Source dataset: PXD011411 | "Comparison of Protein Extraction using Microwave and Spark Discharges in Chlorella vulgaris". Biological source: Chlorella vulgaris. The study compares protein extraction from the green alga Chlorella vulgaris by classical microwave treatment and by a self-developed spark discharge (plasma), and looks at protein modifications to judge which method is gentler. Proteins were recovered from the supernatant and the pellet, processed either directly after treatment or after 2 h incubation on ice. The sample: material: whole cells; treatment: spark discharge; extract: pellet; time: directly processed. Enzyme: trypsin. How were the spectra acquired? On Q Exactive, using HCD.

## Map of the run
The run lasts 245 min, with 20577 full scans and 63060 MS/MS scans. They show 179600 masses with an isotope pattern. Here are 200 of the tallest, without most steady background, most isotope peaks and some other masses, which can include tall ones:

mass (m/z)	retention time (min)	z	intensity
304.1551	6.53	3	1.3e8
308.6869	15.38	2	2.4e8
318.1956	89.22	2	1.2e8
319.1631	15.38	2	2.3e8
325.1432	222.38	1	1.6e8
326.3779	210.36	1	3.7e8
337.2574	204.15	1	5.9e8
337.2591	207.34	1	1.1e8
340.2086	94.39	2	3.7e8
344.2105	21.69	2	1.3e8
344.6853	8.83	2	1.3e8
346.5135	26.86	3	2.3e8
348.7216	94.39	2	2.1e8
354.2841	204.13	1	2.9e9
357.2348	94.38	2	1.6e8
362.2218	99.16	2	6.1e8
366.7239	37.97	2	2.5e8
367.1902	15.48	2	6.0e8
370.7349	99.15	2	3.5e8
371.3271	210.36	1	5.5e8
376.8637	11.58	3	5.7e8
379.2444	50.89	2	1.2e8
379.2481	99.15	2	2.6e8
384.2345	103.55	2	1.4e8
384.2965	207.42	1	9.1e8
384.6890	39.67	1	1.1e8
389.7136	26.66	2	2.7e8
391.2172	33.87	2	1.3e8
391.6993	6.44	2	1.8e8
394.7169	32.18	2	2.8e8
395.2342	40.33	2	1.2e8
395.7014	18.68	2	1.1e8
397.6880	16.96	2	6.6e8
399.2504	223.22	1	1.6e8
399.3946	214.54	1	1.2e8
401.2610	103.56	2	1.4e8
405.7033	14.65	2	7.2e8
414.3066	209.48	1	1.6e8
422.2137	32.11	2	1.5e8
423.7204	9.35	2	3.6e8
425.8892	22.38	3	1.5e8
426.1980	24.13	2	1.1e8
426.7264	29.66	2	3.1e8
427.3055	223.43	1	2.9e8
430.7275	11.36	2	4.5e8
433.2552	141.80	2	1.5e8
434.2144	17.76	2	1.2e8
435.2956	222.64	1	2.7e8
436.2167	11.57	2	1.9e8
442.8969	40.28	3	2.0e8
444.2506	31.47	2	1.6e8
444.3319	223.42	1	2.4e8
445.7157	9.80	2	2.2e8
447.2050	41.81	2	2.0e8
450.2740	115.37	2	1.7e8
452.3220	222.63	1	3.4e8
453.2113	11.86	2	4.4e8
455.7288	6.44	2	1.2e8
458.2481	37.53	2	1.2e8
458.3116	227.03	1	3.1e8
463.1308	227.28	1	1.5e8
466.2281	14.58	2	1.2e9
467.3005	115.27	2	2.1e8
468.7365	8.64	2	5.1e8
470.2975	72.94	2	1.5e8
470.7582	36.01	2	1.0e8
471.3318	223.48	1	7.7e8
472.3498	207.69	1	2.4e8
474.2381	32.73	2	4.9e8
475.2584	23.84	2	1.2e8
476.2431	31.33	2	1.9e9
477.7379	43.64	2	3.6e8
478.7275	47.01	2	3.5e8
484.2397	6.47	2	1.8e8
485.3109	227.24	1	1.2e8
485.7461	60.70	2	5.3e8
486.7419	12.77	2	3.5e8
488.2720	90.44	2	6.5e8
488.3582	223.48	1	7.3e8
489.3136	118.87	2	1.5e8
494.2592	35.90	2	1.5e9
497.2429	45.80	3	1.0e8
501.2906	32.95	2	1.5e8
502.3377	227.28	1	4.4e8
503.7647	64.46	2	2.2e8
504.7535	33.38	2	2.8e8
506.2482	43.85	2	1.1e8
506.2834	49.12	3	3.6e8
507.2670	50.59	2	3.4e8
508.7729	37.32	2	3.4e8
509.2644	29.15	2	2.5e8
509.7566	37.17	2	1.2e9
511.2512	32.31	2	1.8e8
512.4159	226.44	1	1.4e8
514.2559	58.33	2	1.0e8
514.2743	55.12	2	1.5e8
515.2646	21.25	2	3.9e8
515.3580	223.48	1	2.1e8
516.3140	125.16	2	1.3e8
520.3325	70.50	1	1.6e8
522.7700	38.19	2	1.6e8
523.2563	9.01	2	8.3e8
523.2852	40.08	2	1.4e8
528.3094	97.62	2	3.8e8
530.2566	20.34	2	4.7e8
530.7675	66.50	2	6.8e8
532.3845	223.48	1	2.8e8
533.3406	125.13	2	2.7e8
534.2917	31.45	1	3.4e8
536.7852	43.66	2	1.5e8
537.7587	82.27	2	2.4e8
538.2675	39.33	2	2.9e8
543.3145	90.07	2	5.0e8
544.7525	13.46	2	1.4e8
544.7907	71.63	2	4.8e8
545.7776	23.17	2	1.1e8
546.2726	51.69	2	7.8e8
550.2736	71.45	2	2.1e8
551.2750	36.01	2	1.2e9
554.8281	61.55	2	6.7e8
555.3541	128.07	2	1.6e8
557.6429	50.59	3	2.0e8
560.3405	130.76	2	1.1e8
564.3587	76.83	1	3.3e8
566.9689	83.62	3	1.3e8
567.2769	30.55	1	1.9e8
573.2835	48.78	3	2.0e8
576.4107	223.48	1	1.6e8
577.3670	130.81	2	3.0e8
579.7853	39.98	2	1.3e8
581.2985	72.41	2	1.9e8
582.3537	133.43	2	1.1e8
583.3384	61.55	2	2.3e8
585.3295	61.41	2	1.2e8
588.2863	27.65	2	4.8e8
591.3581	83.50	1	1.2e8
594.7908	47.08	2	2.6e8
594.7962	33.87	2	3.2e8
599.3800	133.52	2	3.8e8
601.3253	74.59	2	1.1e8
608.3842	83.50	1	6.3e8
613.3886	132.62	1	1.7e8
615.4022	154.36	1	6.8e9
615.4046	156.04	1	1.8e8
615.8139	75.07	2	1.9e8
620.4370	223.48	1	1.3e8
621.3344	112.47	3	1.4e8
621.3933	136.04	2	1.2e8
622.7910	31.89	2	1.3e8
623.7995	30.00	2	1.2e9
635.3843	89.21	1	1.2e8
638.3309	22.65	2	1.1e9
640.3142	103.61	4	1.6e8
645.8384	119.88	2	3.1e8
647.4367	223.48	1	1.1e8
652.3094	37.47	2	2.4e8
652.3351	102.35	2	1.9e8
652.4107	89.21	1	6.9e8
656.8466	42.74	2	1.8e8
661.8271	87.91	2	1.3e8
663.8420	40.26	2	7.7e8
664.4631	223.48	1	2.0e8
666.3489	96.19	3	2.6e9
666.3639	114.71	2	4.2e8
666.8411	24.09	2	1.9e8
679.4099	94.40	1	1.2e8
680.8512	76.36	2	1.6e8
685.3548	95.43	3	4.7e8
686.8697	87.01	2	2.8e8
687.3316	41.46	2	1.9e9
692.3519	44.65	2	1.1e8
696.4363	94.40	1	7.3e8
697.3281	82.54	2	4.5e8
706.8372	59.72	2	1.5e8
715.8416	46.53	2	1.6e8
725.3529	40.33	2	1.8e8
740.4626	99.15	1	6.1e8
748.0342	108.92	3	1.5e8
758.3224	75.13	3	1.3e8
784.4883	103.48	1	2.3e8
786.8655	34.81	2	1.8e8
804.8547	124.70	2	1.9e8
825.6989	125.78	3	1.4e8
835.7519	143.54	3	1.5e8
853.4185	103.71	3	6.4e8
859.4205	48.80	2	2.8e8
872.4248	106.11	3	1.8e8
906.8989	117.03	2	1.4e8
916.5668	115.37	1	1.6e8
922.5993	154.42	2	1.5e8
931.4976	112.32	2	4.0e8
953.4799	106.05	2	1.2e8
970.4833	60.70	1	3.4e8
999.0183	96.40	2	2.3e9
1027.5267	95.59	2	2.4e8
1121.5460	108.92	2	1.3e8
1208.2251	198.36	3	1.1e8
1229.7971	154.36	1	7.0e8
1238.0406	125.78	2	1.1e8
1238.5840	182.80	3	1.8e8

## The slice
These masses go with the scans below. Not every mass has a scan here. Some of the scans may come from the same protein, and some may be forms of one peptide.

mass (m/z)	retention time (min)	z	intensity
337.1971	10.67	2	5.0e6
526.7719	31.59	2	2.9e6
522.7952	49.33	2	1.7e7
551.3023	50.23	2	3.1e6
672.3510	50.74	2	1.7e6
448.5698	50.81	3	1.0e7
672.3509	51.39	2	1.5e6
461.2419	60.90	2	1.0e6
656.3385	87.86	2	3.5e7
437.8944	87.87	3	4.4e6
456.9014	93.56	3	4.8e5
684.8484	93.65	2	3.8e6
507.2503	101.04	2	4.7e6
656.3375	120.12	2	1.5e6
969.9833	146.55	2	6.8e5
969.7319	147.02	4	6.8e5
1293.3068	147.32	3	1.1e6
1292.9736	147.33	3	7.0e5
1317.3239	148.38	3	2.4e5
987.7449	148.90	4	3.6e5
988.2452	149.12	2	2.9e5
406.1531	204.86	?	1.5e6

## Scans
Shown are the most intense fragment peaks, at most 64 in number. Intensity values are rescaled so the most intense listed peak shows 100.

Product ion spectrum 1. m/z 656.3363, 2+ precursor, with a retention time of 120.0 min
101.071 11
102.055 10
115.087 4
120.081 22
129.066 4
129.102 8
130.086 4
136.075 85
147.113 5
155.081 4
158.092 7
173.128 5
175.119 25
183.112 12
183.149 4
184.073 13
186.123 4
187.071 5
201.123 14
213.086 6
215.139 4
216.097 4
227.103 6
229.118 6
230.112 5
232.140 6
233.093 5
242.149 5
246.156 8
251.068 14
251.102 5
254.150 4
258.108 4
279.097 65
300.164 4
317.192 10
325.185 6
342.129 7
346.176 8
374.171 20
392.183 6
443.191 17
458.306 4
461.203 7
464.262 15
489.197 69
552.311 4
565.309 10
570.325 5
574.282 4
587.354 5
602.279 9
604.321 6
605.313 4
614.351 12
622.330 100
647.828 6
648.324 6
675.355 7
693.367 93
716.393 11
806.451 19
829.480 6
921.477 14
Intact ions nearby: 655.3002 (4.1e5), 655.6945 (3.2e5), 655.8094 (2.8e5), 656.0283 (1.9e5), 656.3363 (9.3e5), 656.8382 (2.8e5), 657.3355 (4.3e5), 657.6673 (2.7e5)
Interpretation: QVYDLAGTFAAR, probability 0.99
Source protein: Uncharacterized protein (D9Q98_001600, A0A9D4TUM8)
Peak assignments: a1 = 101.071; imm F = 120.081; AG internal = 129.066; imm Y = 136.075; y1-NH3 = 158.092; y1 = 175.119; DL internal = 229.118; AGT internal = 230.112; LAG internal = 242.149; y2 = 246.156; YD-CO internal = 251.102; YD internal = 279.097; y3-NH3 = 300.164; y3 = 317.192; b3-NH3 = 374.171; YDL internal = 392.183; y4 = 464.262; b4-NH3 = 489.197; y5 = 565.309; b5-NH3 = 602.279; y6-H2O = 604.321; y6 = 622.330; prec-NH3++ = 647.828; prec-NH3++ 13C = 648.324; y7-H2O = 675.355; y7 = 693.367; y8 = 806.451; y9 = 921.477
Looks chimeric with: LSAAAGEAPDEQLEELLGR (3+), giving b2 = 201.123; y2 = 232.140; y4 = 458.306; y5 = 587.354; y6 = 716.393; y7 = 829.480

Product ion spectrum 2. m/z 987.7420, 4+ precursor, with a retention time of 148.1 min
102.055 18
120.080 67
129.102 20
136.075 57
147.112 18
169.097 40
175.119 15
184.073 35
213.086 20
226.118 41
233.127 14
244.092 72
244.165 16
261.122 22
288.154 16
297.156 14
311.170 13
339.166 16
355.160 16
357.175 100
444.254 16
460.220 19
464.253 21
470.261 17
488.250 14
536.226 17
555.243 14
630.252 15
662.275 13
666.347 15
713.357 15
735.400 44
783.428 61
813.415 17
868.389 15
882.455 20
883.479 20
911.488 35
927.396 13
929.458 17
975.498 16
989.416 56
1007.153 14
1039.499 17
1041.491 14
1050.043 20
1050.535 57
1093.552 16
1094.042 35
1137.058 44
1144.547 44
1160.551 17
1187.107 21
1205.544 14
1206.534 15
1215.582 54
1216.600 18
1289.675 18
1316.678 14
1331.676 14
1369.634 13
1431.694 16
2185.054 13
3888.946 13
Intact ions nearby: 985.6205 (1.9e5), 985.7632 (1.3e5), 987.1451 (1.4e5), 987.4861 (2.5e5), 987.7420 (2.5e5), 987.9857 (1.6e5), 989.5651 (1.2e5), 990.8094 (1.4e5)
Interpretation: ENLLPYAQPTM(ox)DSVVSSPYYSSLVQHLQPIEPTRA with an M+1 precursor, probability 0.85; or anything else, probability 0.15
Source protein: Uncharacterized protein (D9Q98_001600, A0A9D4TUM8)
Peak assignments: a1 = 102.055; imm Y = 136.075; b2 = 244.092; SSL internal = 288.154; AQP internal = 297.156; b3-H2O = 339.166; b3 = 357.175; y4 = 444.254; b4 = 470.261; b6-NH3 = 713.357; y7 = 783.428; y8 = 911.488; b8 = 929.458; y18++ = 1050.043; y18++ 13C = 1050.535; y19++ = 1093.552; y20++ = 1137.058; y11 = 1289.675

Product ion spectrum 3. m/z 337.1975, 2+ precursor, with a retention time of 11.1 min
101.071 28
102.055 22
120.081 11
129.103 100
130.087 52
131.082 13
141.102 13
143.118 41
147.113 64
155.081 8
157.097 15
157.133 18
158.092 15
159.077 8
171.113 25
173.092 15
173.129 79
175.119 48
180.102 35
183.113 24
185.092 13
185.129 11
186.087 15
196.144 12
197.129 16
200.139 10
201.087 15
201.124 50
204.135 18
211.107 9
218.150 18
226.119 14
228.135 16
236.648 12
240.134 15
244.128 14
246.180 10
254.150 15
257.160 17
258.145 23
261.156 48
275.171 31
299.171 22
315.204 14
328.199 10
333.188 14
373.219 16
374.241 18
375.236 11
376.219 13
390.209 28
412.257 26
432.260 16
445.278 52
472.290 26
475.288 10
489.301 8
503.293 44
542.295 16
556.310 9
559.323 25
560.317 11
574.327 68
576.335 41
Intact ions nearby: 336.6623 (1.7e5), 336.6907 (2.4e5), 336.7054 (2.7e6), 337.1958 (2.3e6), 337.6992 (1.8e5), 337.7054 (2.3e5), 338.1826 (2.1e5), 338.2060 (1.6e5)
Interpretation: PSLSAAK, probability 0.98
Source protein: Uncharacterized protein (D9Q98_001600, A0A9D4TUM8)
Peak assignments: y1-H2O = 129.103; y1-NH3 = 130.087; y1 = 147.113; a2 = 157.097; y4-NH3++ = 180.102; b2 = 185.092; y2-H2O = 200.139; y2-NH3 = 201.124; y2 = 218.150; y4 = 376.219; y5 = 489.301; y6 = 576.335

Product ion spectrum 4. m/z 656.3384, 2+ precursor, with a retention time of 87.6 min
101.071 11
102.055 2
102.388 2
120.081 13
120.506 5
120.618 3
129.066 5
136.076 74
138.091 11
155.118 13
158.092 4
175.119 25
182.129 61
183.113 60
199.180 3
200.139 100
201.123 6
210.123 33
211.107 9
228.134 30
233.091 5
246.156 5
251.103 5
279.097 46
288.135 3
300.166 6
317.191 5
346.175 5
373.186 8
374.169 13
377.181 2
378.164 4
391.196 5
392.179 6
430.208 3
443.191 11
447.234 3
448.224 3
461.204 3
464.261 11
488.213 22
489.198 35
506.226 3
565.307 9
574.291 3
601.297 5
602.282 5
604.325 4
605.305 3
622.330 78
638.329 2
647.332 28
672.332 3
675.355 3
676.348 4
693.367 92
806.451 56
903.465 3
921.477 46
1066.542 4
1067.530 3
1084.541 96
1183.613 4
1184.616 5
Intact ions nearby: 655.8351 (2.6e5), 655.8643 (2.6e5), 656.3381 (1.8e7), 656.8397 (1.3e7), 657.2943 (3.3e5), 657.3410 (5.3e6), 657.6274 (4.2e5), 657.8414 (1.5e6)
Same precursor as scan 1, but 32 min earlier. The peaks in common include that scan's y2, y3, y4, y5, y6, y7, y8 and y9.
Interpretation: QVYDLAGTFAAR, probability 0.99
Source protein: Uncharacterized protein (D9Q98_001600, A0A9D4TUM8)
Peak assignments: a1 = 101.071; imm F = 120.081; AG internal = 129.066; imm Y = 136.076; y1-NH3 = 158.092; y1 = 175.119; a2 = 200.139; b2-H2O = 210.123; b2-NH3 = 211.107; b2 = 228.134; y2 = 246.156; YD-CO internal = 251.103; YD internal = 279.097; y3-NH3 = 300.166; y3 = 317.191; b3-H2O = 373.186; b3-NH3 = 374.169; AGTF internal = 377.181; VYD internal = 378.164; b3 = 391.196; YDL internal = 392.179; y4-NH3 = 447.234; y4 = 464.261; b4-H2O = 488.213; b4-NH3 = 489.198; b4 = 506.226; y5 = 565.307; b5-H2O = 601.297; b5-NH3 = 602.282; y6-H2O = 604.325; y6-NH3 = 605.305; y6 = 622.330; prec-H2O++ = 647.332; b6-H2O = 672.332; y7-H2O = 675.355; y7 = 693.367; y8 = 806.451; y9-H2O = 903.465; y9 = 921.477; y10 = 1084.541; y11 = 1183.613; y11 13C = 1184.616

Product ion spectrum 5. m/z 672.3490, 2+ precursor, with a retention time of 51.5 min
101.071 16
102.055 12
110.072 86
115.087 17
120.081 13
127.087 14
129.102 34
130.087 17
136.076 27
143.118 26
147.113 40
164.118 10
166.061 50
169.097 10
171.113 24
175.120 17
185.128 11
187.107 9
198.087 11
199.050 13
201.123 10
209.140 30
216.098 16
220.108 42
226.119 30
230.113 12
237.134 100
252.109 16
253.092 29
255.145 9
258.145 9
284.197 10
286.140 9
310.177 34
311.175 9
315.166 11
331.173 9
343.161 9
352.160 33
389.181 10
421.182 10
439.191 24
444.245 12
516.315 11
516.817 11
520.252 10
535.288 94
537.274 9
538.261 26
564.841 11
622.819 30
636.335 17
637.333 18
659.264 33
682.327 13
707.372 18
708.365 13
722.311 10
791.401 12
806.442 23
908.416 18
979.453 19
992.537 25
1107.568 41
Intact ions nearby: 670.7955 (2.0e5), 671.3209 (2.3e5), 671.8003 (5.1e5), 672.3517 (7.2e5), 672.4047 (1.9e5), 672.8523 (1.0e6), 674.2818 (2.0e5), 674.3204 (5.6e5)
Interpretation: VHDSVVATPQYK, probability 0.99
Source protein: Uncharacterized protein (D9Q98_001600, A0A9D4TUM8)
Peak assignments: imm Q = 101.071; imm H = 110.072; y1-H2O = 129.102; y1-NH3 = 130.087; imm Y = 136.076; VA-CO internal = 143.118; y1 = 147.113; SV-H2O internal = 169.097; VA internal = 171.113; SV internal = 187.107; a2 = 209.140; PQ internal = 226.119; b2 = 237.134; HD internal = 253.092; y2 = 310.177; b3 = 352.160; PQY internal = 389.181; b4-H2O = 421.182; b4 = 439.191; b5-H2O = 520.252; y4 = 535.288; b5 = 538.261; y11++ = 622.819; y5 = 636.335; b6 = 637.333; y6 = 707.372; b7 = 708.365; b8-H2O = 791.401; y7 = 806.442; y9 = 992.537; y10 = 1107.568

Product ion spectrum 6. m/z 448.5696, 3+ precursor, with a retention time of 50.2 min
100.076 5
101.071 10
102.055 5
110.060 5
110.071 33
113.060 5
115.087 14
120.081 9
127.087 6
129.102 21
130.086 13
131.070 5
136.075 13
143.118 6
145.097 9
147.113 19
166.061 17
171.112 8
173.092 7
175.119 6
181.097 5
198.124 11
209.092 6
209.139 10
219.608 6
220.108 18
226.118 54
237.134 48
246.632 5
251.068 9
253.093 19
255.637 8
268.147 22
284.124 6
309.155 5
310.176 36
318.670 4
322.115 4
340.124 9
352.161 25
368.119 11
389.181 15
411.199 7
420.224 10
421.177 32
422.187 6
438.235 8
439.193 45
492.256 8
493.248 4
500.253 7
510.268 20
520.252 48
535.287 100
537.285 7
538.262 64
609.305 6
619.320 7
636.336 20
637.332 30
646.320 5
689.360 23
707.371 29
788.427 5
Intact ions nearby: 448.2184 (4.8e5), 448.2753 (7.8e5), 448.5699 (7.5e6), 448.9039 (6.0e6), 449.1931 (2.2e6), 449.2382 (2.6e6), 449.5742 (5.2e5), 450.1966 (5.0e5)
The same neutral mass as scan 5, at another charge. The peaks in common include scan 5's b4, b5, b6, y1, y2, y4, y5 and y6.
Interpretation: VHDSVVATPQYK, probability 0.99
Source protein: Uncharacterized protein (D9Q98_001600, A0A9D4TUM8)
Peak assignments: imm Q = 101.071; imm H = 110.071; y1-H2O = 129.102; y1-NH3 = 130.086; imm Y = 136.075; VA-CO internal = 143.118; AT-CO internal = 145.097; y1 = 147.113; VA internal = 171.112; AT internal = 173.092; PQ-CO internal = 198.124; a2 = 209.139; PQ internal = 226.118; b2 = 237.134; HD internal = 253.093; y4++ = 268.147; y2 = 310.176; y5++ = 318.670; HDS-H2O internal = 322.115; HDS internal = 340.124; b3 = 352.161; PQY internal = 389.181; a4 = 411.199; y3-H2O = 420.224; y3 = 438.235; b4 = 439.193; a5 = 510.268; b5-H2O = 520.252; y4 = 535.287; b5 = 538.262; b6-H2O = 619.320; y5 = 636.336; b6 = 637.332; y6-H2O = 689.360; y6 = 707.371; y7-H2O = 788.427

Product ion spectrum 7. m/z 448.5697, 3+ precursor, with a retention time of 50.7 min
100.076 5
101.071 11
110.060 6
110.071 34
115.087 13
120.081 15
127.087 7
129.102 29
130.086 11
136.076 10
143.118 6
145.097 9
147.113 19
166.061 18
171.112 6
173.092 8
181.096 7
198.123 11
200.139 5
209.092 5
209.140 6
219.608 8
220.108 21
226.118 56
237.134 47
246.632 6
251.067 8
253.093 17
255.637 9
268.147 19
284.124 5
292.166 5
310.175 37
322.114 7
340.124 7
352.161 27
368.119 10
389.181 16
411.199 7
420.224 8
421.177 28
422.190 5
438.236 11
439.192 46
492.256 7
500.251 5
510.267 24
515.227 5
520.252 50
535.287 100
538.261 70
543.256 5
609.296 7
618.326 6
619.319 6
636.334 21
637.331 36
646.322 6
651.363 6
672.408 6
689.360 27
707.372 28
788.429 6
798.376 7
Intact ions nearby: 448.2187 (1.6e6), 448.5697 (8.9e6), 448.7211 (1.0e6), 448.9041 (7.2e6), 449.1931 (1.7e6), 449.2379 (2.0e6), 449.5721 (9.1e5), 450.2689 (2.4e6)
The same precursor as scan 6. The peaks in common include that scan's b6, y1, y2, y3, y4, y4++, y5 and y6.
Interpretation: VHDSVVATPQYK, probability 0.99
Source protein: Uncharacterized protein (D9Q98_001600, A0A9D4TUM8)
Peak assignments: imm Q = 101.071; imm H = 110.071; y1-H2O = 129.102; y1-NH3 = 130.086; imm Y = 136.076; VA-CO internal = 143.118; AT-CO internal = 145.097; y1 = 147.113; VA internal = 171.112; AT internal = 173.092; PQ-CO internal = 198.123; a2 = 209.140; PQ internal = 226.118; b2 = 237.134; HD internal = 253.093; y4++ = 268.147; y2-H2O = 292.166; y2 = 310.175; HDS-H2O internal = 322.114; HDS internal = 340.124; b3 = 352.161; PQY internal = 389.181; a4 = 411.199; y3-H2O = 420.224; y3 = 438.236; b4 = 439.192; a5 = 510.267; b5-H2O = 520.252; y4 = 535.287; b5 = 538.261; y5-H2O = 618.326; b6-H2O = 619.319; y5 = 636.334; b6 = 637.331; y6-H2O = 689.360; y6 = 707.372; y7-H2O = 788.429

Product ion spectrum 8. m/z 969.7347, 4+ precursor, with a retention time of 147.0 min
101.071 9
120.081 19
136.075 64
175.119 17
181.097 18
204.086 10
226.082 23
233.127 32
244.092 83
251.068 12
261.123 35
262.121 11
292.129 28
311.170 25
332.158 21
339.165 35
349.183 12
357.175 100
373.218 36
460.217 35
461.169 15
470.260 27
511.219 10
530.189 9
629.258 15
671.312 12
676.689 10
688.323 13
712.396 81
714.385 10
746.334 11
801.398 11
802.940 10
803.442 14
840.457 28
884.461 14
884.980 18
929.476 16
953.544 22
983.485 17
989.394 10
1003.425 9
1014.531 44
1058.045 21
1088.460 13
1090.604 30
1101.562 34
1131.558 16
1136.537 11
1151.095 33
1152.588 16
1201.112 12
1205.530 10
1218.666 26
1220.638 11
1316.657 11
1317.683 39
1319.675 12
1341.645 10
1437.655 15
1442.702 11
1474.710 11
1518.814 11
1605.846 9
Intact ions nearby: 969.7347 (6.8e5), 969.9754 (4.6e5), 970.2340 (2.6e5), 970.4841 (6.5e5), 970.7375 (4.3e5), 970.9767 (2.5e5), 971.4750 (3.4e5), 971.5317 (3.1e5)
Interpretation: ENLLPYAQPTM(ox)DSVVSSPYYSSLVQHLQPIEPTR, probability 0.99
Source protein: Uncharacterized protein (D9Q98_001600, A0A9D4TUM8)
Peak assignments: imm Q = 101.071; imm Y = 136.075; y1 = 175.119; b2-H2O = 226.082; PY-CO internal = 233.127; b2 = 244.092; PY internal = 261.123; PYA internal = 332.158; b3-H2O = 339.165; b3 = 357.175; y3 = 373.218; PYAQ internal = 460.217; PTM(ox)D internal = 461.169; b4 = 470.260; SPYY internal = 511.219; y17+++ = 676.689; y6 = 712.396; y14++ = 802.940; y14++ 13C = 803.442; y7 = 840.457; b8 = 929.476; y8 = 953.544; y17++ = 1014.531; y18++ = 1058.045; y9 = 1090.604; y19++ = 1101.562; y20++ = 1151.095; y10 = 1218.666

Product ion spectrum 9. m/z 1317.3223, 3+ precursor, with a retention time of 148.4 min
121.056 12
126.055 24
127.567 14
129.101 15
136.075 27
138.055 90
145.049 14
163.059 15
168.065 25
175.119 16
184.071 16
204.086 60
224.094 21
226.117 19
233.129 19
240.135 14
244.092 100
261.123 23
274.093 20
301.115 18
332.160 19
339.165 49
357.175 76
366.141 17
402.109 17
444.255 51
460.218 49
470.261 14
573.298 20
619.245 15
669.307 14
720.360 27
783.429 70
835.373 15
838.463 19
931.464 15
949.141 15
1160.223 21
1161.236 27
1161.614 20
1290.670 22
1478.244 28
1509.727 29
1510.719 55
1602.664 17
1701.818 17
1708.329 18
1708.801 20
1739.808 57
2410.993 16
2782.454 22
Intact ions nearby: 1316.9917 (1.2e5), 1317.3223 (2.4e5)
Interpretation: ENLLPYAQPTM(ox)DSVVSSPYYSSLVQHLQPIEPTRA with an M+3 precursor, probability 0.70; or ENLLPYAQ(deam)PTM(ox)DSVVSSPYYSSLVQHLQPIEPTRA with an M+2 precursor, probability 0.05; or ENLLPYAQPTM(ox)DSVVSSPYYSSLVQ(deam)HLQPIEPTRA with an M+2 precursor, probability 0.05; or anything else, probability 0.20
Source protein: Uncharacterized protein (D9Q98_001600, A0A9D4TUM8)
Peak assignments (best match): imm Y = 136.075; b2 = 244.092; PYA internal = 332.160; b3-H2O = 339.165; b3 = 357.175; y4 = 444.255; PYAQ internal = 460.218; b4 = 470.261; y5 = 573.298; y7 = 783.429; y15++ = 838.463; y10 = 1161.614; y27++ = 1509.727

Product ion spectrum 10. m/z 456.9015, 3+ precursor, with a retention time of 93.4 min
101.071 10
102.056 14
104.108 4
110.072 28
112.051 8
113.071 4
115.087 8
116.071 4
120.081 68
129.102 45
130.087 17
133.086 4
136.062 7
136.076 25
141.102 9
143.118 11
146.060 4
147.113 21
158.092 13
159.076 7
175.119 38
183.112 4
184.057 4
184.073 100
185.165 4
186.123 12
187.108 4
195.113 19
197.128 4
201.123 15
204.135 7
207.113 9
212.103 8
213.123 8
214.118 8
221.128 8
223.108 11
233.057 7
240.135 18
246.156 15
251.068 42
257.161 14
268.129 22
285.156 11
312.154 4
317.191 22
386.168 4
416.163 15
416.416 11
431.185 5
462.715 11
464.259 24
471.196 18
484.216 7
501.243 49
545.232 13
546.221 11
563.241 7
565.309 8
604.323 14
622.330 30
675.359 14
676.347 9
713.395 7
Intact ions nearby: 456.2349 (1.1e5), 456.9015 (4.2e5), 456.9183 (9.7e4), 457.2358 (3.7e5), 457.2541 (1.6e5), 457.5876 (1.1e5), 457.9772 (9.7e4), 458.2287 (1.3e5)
Against scan 4, this peptide measures about 57.02 Da heavier. Recurring here: scan 4's y1, y2, y3, y4, y5 and y6. Shifted by that mass: that scan's b2 to 285.156, b4 to 563.241.
Interpretation: (cam)-QVYDLAGTFAAR, probability 0.55; or anything else, probability 0.45
Source protein: Uncharacterized protein (D9Q98_001600, A0A9D4TUM8), if the peptide is right
Peak assignments: imm Q = 101.071; imm F = 120.081; imm Y = 136.076; a1 = 158.092; y1 = 175.119; y2 = 246.156; a2 = 257.161; b2-NH3 = 268.129; b2 = 285.156; y3 = 317.191; y4 = 464.259; b4-H2O = 545.232; b4-NH3 = 546.221; b4 = 563.241; y5 = 565.309; y6-H2O = 604.323; y6 = 622.330; y7-H2O = 675.359; y7-NH3 = 676.347

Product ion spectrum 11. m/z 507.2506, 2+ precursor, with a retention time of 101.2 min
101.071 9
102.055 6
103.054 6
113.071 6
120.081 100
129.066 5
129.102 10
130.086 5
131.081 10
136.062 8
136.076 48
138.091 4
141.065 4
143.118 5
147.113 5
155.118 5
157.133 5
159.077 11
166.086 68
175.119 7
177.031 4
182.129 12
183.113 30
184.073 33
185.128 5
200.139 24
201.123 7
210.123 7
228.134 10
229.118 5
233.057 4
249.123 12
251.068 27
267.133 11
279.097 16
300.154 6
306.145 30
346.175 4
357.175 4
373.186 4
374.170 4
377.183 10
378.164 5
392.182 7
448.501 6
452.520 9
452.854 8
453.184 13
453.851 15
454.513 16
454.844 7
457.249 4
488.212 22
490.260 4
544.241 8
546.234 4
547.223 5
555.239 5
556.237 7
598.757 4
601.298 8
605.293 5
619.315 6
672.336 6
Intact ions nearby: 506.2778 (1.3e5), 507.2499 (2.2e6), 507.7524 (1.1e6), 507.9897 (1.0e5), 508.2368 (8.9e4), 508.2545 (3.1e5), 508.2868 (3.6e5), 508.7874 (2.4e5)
Against scan 4, this peptide measures about 298.18 Da lighter. Recurring here: that scan's b2. Shifted by that mass: scan 4's y4 to 166.086 (y1 here), y5 to 267.133 (y2 here).
Interpretation: QVYDLAGTF, probability 0.98
Source protein: Uncharacterized protein (D9Q98_001600, A0A9D4TUM8)
Peak assignments: a1 = 101.071; imm F = 120.081; AG internal = 129.066; GT-CO internal = 131.081; imm Y = 136.076; GT-H2O internal = 141.065; LA-CO internal = 157.133; GT internal = 159.077; y1 = 166.086; LA internal = 185.128; a2 = 200.139; DL-CO internal = 201.123; b2-H2O = 210.123; b2 = 228.134; DL internal = 229.118; y2-H2O = 249.123; y2 = 267.133; YD internal = 279.097; DLA internal = 300.154; y3-H2O = 306.145; DLAG internal = 357.175; b3-H2O = 373.186; b3-NH3 = 374.170; y4-H2O = 377.183; VYD internal = 378.164; YDL internal = 392.182; b4-H2O = 488.212; y5-H2O = 490.260; b5-H2O = 601.298; y6-H2O = 605.293; b5 = 619.315; b6-H2O = 672.336

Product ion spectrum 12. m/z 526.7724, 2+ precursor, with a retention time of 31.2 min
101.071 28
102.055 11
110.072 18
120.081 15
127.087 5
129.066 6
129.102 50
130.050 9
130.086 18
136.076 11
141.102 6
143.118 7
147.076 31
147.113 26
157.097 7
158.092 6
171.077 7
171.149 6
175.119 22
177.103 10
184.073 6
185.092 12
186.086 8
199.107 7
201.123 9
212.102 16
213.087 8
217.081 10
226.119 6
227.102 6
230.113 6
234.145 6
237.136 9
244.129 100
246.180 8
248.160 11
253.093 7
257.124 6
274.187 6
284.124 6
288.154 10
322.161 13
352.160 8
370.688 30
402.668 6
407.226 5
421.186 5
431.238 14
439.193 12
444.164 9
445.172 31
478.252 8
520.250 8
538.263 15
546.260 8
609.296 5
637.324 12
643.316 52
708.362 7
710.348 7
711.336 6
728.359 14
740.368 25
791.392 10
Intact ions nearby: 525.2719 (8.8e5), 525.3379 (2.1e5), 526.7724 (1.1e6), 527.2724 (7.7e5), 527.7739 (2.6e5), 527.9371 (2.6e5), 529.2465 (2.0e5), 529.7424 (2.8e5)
Against scan 5, this peptide measures about 291.15 Da lighter. Shared peaks include that scan's b2, b3, b4, b5, b6 and b7. Shifted by that mass: scan 5's y4 to 244.129 (y2 here).
Interpretation: VHDSVVATPQ, probability 0.99
Source protein: Uncharacterized protein (D9Q98_001600, A0A9D4TUM8)
Peak assignments: imm Q = 101.071; imm H = 110.072; y1-H2O = 129.066; y1-NH3 = 130.050; y1 = 147.076; y2-H2O = 226.119; y2-NH3 = 227.102; b2 = 237.136; y2 = 244.129; b3 = 352.160; b4-H2O = 421.186; b4 = 439.193; b5-H2O = 520.250; b5 = 538.263; b6 = 637.324; b7 = 708.362; b8-H2O = 791.392

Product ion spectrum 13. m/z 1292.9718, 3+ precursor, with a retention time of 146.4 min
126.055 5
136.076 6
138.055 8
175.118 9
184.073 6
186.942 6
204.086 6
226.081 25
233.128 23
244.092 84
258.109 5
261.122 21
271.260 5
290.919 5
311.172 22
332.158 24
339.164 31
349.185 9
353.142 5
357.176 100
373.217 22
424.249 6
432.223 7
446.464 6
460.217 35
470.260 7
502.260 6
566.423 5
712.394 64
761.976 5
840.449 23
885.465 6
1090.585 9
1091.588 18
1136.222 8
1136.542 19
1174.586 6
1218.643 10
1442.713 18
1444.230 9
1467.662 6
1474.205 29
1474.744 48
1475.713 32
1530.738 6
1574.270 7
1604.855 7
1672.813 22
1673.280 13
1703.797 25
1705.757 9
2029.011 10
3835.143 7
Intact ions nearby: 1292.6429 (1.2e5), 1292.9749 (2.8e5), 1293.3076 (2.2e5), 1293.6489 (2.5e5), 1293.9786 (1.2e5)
Interpretation: ENLLPYAQPTM(ox)DSVVSSPYYSSLVQHLQPIEPTR with an M+1 precursor, probability 0.45; or ENLLPYAQ(deam)PTM(ox)DSVVSSPYYSSLVQHLQPIEPTR, probability 0.40
Source protein: Uncharacterized protein (D9Q98_001600, A0A9D4TUM8)
Peak assignments (best match): imm Y = 136.076; y1 = 175.118; b2-H2O = 226.081; PY-CO internal = 233.128; b2 = 244.092; PY internal = 261.122; PYA internal = 332.158; b3-H2O = 339.164; b3 = 357.176; y3 = 373.217; PYAQ internal = 460.217; b4 = 470.260; y4 = 502.260; y6 = 712.394; y7 = 840.449; y9 = 1090.585; y9 13C = 1091.588; y10 = 1218.643; y26++ = 1474.205; b28-NH3++ = 1574.270; y14 = 1604.855; y30++ = 1703.797

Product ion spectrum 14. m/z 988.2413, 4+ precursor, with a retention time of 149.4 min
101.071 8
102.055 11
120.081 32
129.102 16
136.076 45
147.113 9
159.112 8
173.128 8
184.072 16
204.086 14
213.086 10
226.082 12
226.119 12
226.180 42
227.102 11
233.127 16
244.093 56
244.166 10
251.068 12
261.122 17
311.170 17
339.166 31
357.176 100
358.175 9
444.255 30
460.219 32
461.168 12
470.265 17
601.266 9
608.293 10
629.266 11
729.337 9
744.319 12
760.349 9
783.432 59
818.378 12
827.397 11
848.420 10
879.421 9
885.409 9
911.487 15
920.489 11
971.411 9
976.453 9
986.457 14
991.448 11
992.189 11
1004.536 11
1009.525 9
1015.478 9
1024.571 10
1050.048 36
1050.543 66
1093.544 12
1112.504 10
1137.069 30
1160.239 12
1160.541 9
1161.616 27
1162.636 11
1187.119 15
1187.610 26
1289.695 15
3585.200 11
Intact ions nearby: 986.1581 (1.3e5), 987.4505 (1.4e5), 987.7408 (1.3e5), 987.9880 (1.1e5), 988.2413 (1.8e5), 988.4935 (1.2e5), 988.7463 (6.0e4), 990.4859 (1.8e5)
Interpretation: ENLLPYAQ(deam)PTM(ox)DSVVSSPYYSSLVQHLQPIEPTRA with an M+2 precursor, probability 0.45; or ENLLPYAQPTM(ox)DSVVSSPYYSSLVQHLQPIEPTRA with an M+3 precursor, probability 0.40; or anything else, probability 0.15
Source protein: Uncharacterized protein (D9Q98_001600, A0A9D4TUM8)
Peak assignments (best match): imm Q = 101.071; a1 = 102.055; imm Y = 136.076; b2-H2O = 226.082; QP internal = 226.119; Q(deam)P internal = 227.102; PY-CO internal = 233.127; b2 = 244.093; PY internal = 261.122; b3-H2O = 339.166; b3 = 357.176; y4 = 444.255; PTM(ox)D internal = 461.168; b4 = 470.265; y7 = 783.432; y8 = 911.487; y9 = 1024.571; y18++ = 1050.048; y18++ 13C = 1050.543; y19++ = 1093.544; y20++ = 1137.069; y31+++ = 1160.239; y10 = 1161.616; y11 = 1289.695

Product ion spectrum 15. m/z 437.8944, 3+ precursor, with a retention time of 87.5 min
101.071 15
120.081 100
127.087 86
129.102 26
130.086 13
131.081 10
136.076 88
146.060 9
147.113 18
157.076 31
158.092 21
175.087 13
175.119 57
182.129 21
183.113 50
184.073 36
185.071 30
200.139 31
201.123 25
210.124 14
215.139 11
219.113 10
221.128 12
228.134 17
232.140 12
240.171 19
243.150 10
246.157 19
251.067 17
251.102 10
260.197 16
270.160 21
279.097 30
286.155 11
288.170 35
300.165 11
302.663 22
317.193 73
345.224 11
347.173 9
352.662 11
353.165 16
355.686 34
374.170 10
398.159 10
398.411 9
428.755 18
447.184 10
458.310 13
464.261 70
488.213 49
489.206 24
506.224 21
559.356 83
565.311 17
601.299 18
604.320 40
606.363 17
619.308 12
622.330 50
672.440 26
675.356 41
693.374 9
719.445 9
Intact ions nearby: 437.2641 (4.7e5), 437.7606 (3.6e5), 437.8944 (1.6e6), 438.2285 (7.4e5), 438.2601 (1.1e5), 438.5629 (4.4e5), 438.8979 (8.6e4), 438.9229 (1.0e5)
The same neutral mass as scan 4, in a different charge state and at about the same time. Shared peaks include that scan's b2, b4, y1, y2, y3, y4, y5 and y6.
Interpretation: QVYDLAGTFAAR, probability 0.99
Source protein: Uncharacterized protein (D9Q98_001600, A0A9D4TUM8)
Peak assignments: a1 = 101.071; imm F = 120.081; imm Y = 136.076; y1-NH3 = 158.092; y1 = 175.119; a2 = 200.139; b2-H2O = 210.124; FA internal = 219.113; b2 = 228.134; y2 = 246.157; YD-CO internal = 251.102; YD internal = 279.097; y3-NH3 = 300.165; y6-H2O++ = 302.663; y3 = 317.193; b3-NH3 = 374.170; y4 = 464.261; b4-H2O = 488.213; b4 = 506.224; y5 = 565.311; b5-H2O = 601.299; y6-H2O = 604.320; b5 = 619.308; y6 = 622.330; y7-H2O = 675.356

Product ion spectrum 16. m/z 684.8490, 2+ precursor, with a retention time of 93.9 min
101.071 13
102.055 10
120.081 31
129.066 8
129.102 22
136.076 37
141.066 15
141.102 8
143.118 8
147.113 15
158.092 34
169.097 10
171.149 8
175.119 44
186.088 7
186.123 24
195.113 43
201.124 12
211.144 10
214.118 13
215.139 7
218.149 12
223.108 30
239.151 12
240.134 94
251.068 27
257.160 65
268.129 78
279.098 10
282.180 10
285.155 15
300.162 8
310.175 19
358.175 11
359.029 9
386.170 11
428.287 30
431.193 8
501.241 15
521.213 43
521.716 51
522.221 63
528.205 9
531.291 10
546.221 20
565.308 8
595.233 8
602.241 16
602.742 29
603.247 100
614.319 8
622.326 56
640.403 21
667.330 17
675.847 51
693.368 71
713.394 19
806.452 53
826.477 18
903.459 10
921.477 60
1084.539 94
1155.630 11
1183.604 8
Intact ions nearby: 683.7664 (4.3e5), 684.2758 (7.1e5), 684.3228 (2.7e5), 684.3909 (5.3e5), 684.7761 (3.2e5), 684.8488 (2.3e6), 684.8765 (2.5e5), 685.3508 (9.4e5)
Against scan 4, this peptide measures about 57.02 Da heavier. Shared peaks include that scan's y1, y5, y6, y7, y8, y9, y10 and y11. Shifted by that mass: scan 4's b2 to 285.155.
Interpretation: (cam)-QVYDLAGTFAAR, probability 0.50; or anything else, probability 0.50
Source protein: Uncharacterized protein (D9Q98_001600, A0A9D4TUM8), if the peptide is right
Peak assignments: imm Q = 101.071; imm F = 120.081; AG internal = 129.066; imm Y = 136.076; a1 = 158.092; y1 = 175.119; b1 = 186.088; a2 = 257.160; b2-NH3 = 268.129; YD internal = 279.098; b2 = 285.155; y3-NH3 = 300.162; b3-NH3 = 431.193; b4-NH3 = 546.221; y5 = 565.308; y6 = 622.326; prec-H2O++ = 675.847; y7 = 693.368; y8 = 806.452; y9-H2O = 903.459; y9 = 921.477; y10 = 1084.539; y11 = 1183.604

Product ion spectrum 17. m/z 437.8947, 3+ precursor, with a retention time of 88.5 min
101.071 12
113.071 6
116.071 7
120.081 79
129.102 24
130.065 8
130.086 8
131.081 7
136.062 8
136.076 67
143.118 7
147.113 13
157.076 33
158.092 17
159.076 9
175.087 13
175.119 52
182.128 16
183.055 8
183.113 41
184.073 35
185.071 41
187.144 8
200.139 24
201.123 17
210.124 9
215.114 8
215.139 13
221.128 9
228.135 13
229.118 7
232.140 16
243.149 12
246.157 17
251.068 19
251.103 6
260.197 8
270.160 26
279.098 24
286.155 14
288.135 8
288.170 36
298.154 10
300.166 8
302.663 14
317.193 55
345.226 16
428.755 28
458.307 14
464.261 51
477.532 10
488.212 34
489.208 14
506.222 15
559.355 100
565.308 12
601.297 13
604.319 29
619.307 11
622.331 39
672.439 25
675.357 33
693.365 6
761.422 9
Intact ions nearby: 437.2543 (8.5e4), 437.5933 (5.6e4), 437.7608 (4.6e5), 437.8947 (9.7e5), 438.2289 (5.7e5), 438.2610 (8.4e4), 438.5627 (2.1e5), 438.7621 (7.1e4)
Same neutral mass as scan 4, in a different charge state. Recurring here: that scan's b4, y1, y2, y3, y4, y5, y6 and y7.
Interpretation: QVYDLAGTFAAR, probability 0.99
Source protein: Uncharacterized protein (D9Q98_001600, A0A9D4TUM8)
Peak assignments: a1 = 101.071; imm F = 120.081; GT-CO internal = 131.081; imm Y = 136.076; y1-NH3 = 158.092; GT internal = 159.076; y1 = 175.119; a2 = 200.139; DL-CO internal = 201.123; b2-H2O = 210.124; b2 = 228.135; DL internal = 229.118; y2 = 246.157; YD-CO internal = 251.103; YD internal = 279.098; y3-NH3 = 300.166; y6-H2O++ = 302.663; y3 = 317.193; y4 = 464.261; b4-H2O = 488.212; b4 = 506.222; y5 = 565.308; b5-H2O = 601.297; y6-H2O = 604.319; b5 = 619.307; y6 = 622.331; y7-H2O = 675.357; y7 = 693.365

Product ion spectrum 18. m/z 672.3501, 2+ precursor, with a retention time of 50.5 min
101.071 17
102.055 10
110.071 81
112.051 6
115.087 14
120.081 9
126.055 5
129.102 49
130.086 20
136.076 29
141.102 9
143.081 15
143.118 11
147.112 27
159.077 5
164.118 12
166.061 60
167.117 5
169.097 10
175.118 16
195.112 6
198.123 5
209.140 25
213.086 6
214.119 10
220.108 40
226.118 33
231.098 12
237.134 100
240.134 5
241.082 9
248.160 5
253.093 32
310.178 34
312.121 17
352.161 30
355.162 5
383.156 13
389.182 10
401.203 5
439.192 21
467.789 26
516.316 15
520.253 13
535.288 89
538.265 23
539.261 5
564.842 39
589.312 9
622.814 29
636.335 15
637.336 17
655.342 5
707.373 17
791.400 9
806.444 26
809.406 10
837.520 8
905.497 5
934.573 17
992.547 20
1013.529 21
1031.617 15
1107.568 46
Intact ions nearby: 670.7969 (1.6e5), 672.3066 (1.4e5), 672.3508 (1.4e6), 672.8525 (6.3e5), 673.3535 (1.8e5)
Same neutral mass as scan 6, at another charge and at about the same time. The peaks in common include that scan's b4, b5, b6, y1, y2, y4, y5 and y6.
Interpretation: VHDSVVATPQYK, probability 0.99
Source protein: Uncharacterized protein (D9Q98_001600, A0A9D4TUM8)
Peak assignments: imm Q = 101.071; imm H = 110.071; y1-H2O = 129.102; y1-NH3 = 130.086; imm Y = 136.076; y1 = 147.112; PQ-CO internal = 198.123; a2 = 209.140; PQ internal = 226.118; b2 = 237.134; HD internal = 253.093; y2 = 310.178; b3 = 352.161; PQY internal = 389.182; DSVV internal = 401.203; b4 = 439.192; b5-H2O = 520.253; y4 = 535.288; b5 = 538.265; y11++ = 622.814; y5 = 636.335; b6 = 637.336; y6 = 707.373; b8-H2O = 791.400; y7 = 806.444; b8 = 809.406; y8 = 905.497; y9 = 992.547; y10 = 1107.568

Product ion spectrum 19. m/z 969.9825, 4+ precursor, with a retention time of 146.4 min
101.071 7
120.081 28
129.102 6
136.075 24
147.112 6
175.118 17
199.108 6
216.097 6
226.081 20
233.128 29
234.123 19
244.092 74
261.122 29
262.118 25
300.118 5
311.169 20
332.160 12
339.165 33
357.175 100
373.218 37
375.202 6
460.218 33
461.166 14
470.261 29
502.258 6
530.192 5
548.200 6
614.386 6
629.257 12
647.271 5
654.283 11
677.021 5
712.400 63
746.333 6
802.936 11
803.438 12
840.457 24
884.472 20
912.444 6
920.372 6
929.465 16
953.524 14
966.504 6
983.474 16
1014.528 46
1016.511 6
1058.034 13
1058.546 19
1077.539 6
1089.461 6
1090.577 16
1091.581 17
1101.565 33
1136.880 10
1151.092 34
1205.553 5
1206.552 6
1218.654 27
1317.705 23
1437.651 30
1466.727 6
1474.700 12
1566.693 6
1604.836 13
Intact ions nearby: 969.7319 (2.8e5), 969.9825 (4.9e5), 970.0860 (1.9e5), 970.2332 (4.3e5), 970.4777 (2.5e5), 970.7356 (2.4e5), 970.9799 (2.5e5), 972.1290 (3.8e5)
Interpretation: ENLLPYAQPTM(ox)DSVVSSPYYSSLVQHLQPIEPTR with an M+1 precursor, probability 0.95
Source protein: Uncharacterized protein (D9Q98_001600, A0A9D4TUM8)
Peak assignments: imm Q = 101.071; imm Y = 136.075; y1 = 175.118; PT internal = 199.108; a2 = 216.097; b2-H2O = 226.081; PY-CO internal = 233.128; b2 = 244.092; PY internal = 261.122; PYA internal = 332.160; b3-H2O = 339.165; b3 = 357.175; y3 = 373.218; PYAQ internal = 460.218; PTM(ox)D internal = 461.166; b4 = 470.261; y4 = 502.258; PTM(ox)DS internal = 548.200; PTM(ox)DSV internal = 647.271; y6 = 712.400; y14++ = 802.936; y14++ 13C = 803.438; y7 = 840.457; y15++ = 884.472; b8-NH3 = 912.444; b8 = 929.465; y8 = 953.524; y17++ = 1014.528; y18++ = 1058.034; y19++ = 1101.565; y20++ = 1151.092; y10 = 1218.654; y11 = 1317.705

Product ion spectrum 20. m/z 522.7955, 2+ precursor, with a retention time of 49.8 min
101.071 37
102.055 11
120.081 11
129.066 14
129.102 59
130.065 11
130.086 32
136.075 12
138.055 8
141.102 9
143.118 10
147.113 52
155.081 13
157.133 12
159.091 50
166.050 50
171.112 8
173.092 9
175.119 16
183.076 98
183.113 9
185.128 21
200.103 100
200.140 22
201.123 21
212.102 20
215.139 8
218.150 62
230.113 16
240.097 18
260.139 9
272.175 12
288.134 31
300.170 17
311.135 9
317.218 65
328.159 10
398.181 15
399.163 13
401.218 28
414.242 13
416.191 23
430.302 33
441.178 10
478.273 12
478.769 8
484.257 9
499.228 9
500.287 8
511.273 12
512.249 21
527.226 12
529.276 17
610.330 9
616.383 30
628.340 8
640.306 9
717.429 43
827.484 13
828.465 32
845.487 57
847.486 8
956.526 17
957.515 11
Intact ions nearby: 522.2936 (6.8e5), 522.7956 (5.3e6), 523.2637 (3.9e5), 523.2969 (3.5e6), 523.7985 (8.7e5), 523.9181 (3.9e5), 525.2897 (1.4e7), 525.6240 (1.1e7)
Interpretation: AQQTWIVAK, probability 0.99
Source protein: Uncharacterized protein (D9Q98_001600, A0A9D4TUM8)
Peak assignments: imm Q = 101.071; y1-H2O = 129.102; y1-NH3 = 130.086; VA-CO internal = 143.118; y1 = 147.113; imm W = 159.091; VA internal = 171.112; b2-NH3 = 183.076; b2 = 200.103; y2-H2O = 200.140; y2-NH3 = 201.123; QT-H2O internal = 212.102; y2 = 218.150; QT internal = 230.113; TW-CO internal = 260.139; TW internal = 288.134; a3 = 300.170; b3-NH3 = 311.135; y3 = 317.218; b3 = 328.159; QTW-H2O internal = 398.181; TWI internal = 401.218; y7-H2O++ = 414.242; QTW internal = 416.191; y4 = 430.302; y8-H2O++ = 478.273; TWIV internal = 500.287; QTWI internal = 529.276; y5 = 616.383; y6 = 717.429; y7-H2O = 827.484; y7-NH3 = 828.465; y7 = 845.487; y8-NH3 = 956.526

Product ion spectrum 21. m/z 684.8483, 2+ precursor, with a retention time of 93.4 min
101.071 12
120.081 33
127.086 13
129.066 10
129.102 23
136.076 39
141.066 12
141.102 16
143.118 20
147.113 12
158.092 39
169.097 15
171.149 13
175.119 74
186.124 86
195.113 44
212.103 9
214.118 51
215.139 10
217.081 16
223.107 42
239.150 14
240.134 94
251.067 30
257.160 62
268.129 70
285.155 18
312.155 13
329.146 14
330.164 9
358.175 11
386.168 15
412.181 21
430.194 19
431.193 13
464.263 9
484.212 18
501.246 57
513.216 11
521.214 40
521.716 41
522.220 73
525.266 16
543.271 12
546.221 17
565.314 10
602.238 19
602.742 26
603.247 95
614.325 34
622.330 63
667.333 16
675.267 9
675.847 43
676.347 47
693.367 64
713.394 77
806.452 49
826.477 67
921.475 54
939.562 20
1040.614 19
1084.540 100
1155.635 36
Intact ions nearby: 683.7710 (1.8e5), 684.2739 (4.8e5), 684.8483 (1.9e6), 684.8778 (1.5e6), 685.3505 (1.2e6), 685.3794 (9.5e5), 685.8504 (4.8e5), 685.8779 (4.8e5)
Interpretation: not identified

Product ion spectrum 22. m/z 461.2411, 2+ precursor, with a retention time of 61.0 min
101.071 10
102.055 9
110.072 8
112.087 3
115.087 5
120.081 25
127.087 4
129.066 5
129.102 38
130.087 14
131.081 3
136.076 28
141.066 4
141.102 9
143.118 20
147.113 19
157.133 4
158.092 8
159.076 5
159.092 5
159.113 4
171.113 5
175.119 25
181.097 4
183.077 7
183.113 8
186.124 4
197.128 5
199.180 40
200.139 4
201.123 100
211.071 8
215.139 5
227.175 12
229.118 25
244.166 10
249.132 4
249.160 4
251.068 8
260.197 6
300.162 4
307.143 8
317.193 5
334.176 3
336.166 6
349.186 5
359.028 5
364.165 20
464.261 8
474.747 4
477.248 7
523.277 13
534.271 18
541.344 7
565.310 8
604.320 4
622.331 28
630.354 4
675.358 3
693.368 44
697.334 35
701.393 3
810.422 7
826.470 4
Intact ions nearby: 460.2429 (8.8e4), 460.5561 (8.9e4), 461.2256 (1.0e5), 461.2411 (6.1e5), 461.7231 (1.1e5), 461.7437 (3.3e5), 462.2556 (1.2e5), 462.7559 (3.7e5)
Against scan 1, this peptide measures about 390.19 Da lighter. Recurring here: that scan's y1, y3, y4, y5, y6 and y7.
Interpretation: DLAGTFAAR, probability 0.99
Source protein: Uncharacterized protein (D9Q98_001600, A0A9D4TUM8)
Peak assignments: imm R-NH3 = 112.087; imm F = 120.081; y1-NH3 = 158.092; y1 = 175.119; a2 = 201.123; b2 = 229.118; y3 = 317.193; y4 = 464.261; y5 = 565.310; y6-H2O = 604.320; y6 = 622.331; y7-H2O = 675.358; y7 = 693.368

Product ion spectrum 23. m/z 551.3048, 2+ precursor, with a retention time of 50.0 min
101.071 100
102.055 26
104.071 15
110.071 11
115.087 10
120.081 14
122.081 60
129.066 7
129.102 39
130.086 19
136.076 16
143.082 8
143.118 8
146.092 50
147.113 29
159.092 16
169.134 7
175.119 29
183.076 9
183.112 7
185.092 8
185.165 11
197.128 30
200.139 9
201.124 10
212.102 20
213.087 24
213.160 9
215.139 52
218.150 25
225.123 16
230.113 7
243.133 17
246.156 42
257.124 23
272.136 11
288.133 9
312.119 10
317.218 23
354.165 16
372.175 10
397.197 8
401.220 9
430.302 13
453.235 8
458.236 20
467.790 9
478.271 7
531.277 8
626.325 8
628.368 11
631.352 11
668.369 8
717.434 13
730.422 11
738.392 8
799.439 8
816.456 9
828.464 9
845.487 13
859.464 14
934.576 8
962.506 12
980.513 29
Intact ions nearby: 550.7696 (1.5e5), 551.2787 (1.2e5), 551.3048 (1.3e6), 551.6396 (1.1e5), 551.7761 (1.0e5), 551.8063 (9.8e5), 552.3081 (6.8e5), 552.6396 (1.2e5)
Compared with scan 20, this peptide measures about 57.02 Da heavier. The peaks in common include that scan's y1, y2, y3, y4, y6 and y7. Moved by the same mass: that scan's b2 to 257.124.
Interpretation: (cam)-AQQTWIVAK, probability 0.90
Source protein: Uncharacterized protein (D9Q98_001600, A0A9D4TUM8)
Peak assignments: a1 = 101.071; b1 = 129.066; y1-H2O = 129.102; y1-NH3 = 130.086; y1 = 147.113; imm W = 159.092; y2-H2O = 200.139; y2-NH3 = 201.124; y2 = 218.150; b2 = 257.124; y3 = 317.218; TWI internal = 401.220; y4 = 430.302; y8-H2O++ = 478.271; y6 = 717.434; y7-NH3 = 828.464; y7 = 845.487

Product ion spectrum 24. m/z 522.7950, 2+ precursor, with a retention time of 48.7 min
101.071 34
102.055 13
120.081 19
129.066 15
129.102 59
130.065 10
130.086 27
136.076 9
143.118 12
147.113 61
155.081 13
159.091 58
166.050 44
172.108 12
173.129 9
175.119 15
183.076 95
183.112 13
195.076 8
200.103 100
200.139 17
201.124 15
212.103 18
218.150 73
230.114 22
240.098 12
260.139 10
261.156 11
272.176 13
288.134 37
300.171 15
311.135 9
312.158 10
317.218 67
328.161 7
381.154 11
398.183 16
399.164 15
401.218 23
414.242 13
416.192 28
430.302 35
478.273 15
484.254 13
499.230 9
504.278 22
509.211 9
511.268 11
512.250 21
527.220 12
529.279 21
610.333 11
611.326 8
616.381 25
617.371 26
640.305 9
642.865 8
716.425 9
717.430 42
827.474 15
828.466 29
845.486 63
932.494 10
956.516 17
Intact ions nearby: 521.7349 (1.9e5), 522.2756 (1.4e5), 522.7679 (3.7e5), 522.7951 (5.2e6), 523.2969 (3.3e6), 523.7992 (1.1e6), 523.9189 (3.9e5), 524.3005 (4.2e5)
Same precursor as scan 20. The peaks in common include that scan's b3, y1, y2, y3, y4, y5, y6 and y7.
Interpretation: AQQTWIVAK, probability 0.99
Source protein: Uncharacterized protein (D9Q98_001600, A0A9D4TUM8)
Peak assignments: imm Q = 101.071; y1-H2O = 129.102; y1-NH3 = 130.086; y1 = 147.113; imm W = 159.091; a2 = 172.108; b2-NH3 = 183.076; b2 = 200.103; y2-H2O = 200.139; y2-NH3 = 201.124; QT-H2O internal = 212.103; y2 = 218.150; QT internal = 230.114; TW-CO internal = 260.139; WI-CO internal = 272.176; TW internal = 288.134; WI internal = 300.171; b3-NH3 = 311.135; y3 = 317.218; b3 = 328.161; QTW-H2O internal = 398.183; TWI internal = 401.218; y7-H2O++ = 414.242; QTW internal = 416.192; y4 = 430.302; y8-H2O++ = 478.273; QTWI internal = 529.279; y5 = 616.381; y6 = 717.430; y7-H2O = 827.474; y7-NH3 = 828.466; y7 = 845.486; y8-NH3 = 956.516

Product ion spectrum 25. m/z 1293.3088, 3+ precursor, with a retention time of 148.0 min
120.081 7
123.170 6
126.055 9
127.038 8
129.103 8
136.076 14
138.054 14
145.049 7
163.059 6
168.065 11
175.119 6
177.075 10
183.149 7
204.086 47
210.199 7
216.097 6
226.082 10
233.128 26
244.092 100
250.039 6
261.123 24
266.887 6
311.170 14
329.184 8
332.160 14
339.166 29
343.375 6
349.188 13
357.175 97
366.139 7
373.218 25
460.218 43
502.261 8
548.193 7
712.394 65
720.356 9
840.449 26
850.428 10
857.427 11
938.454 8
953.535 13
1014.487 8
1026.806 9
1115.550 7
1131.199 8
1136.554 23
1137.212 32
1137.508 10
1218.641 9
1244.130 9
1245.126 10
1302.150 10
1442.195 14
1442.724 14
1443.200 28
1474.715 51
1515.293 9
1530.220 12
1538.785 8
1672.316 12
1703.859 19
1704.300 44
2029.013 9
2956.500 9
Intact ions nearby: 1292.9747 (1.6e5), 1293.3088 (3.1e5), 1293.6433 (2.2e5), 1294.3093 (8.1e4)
Interpretation: ENLLPYAQPTM(ox)DSVVSSPYYSSLVQ(deam)HLQPIEPTR with an M+1 precursor, probability 0.85; or anything else, probability 0.15
Source protein: Uncharacterized protein (D9Q98_001600, A0A9D4TUM8)
Peak assignments: imm Y = 136.076; y1 = 175.119; a2 = 216.097; b2-H2O = 226.082; PY-CO internal = 233.128; b2 = 244.092; PY internal = 261.123; a3 = 329.184; PYA internal = 332.160; b3-H2O = 339.166; b3 = 357.175; y3 = 373.218; PYAQ internal = 460.218; y4 = 502.261; y6 = 712.394; y7 = 840.449; y8 = 953.535; y23++ = 1302.150; y26-CH4SO++ = 1442.724; y26++ = 1474.715; y27-NH3++ = 1530.220; y30-CH4SO++ = 1672.316; y30++ = 1704.300; y17 = 2029.013

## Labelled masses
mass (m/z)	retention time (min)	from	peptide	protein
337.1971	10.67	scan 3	PSLSAAK	Uncharacterized protein (A0A9D4TUM8)
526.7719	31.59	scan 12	VHDSVVATPQ	Uncharacterized protein (A0A9D4TUM8)
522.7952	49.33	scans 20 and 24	AQQTWIVAK	Uncharacterized protein (A0A9D4TUM8)
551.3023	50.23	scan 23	(cam)-AQQTWIVAK	Uncharacterized protein (A0A9D4TUM8)
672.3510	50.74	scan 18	VHDSVVATPQYK	Uncharacterized protein (A0A9D4TUM8)
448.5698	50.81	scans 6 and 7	VHDSVVATPQYK	Uncharacterized protein (A0A9D4TUM8)
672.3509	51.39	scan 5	VHDSVVATPQYK	Uncharacterized protein (A0A9D4TUM8)
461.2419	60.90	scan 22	DLAGTFAAR	Uncharacterized protein (A0A9D4TUM8)
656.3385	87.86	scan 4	QVYDLAGTFAAR	Uncharacterized protein (A0A9D4TUM8)
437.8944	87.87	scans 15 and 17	QVYDLAGTFAAR	Uncharacterized protein (A0A9D4TUM8)
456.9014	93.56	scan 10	(cam)-QVYDLAGTFAAR (uncertain)	Uncharacterized protein (A0A9D4TUM8), if the peptide is right
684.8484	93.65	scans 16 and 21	(cam)-QVYDLAGTFAAR (uncertain)	Uncharacterized protein (A0A9D4TUM8), if the peptide is right
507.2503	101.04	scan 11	QVYDLAGTF	Uncharacterized protein (A0A9D4TUM8)
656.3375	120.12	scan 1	QVYDLAGTFAAR	Uncharacterized protein (A0A9D4TUM8)
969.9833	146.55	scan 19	ENLLPYAQPTM(ox)DSVVSSPYYSSLVQHLQPIEPTR with an M+1 precursor	Uncharacterized protein (A0A9D4TUM8)
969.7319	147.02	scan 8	ENLLPYAQPTM(ox)DSVVSSPYYSSLVQHLQPIEPTR	Uncharacterized protein (A0A9D4TUM8)
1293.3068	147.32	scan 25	ENLLPYAQPTM(ox)DSVVSSPYYSSLVQ(deam)HLQPIEPTR with an M+1 precursor	Uncharacterized protein (A0A9D4TUM8)
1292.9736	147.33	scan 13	ENLLPYAQPTM(ox)DSVVSSPYYSSLVQHLQPIEPTR with an M+1 precursor (uncertain)	Uncharacterized protein (A0A9D4TUM8)
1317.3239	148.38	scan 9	ENLLPYAQPTM(ox)DSVVSSPYYSSLVQHLQPIEPTRA with an M+3 precursor (uncertain)	Uncharacterized protein (A0A9D4TUM8)
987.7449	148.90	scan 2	ENLLPYAQPTM(ox)DSVVSSPYYSSLVQHLQPIEPTRA with an M+1 precursor	Uncharacterized protein (A0A9D4TUM8)
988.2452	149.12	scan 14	ENLLPYAQ(deam)PTM(ox)DSVVSSPYYSSLVQHLQPIEPTRA with an M+2 precursor (uncertain)	Uncharacterized protein (A0A9D4TUM8)
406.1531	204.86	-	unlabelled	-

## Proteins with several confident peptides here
- Scans 1, 2, 3, 4, 5, 6, 7, 8, 9, 11, 12, 13, 14, 15, 17, 18, 19, 20, 22, 23, 24 and 25: 9 peptides of Uncharacterized protein (D9Q98_001600, A0A9D4TUM8). These scans cover residues 192-198, 204-236 and 239-273 of its 273 residues. Scans 10 and 16 may belong here too.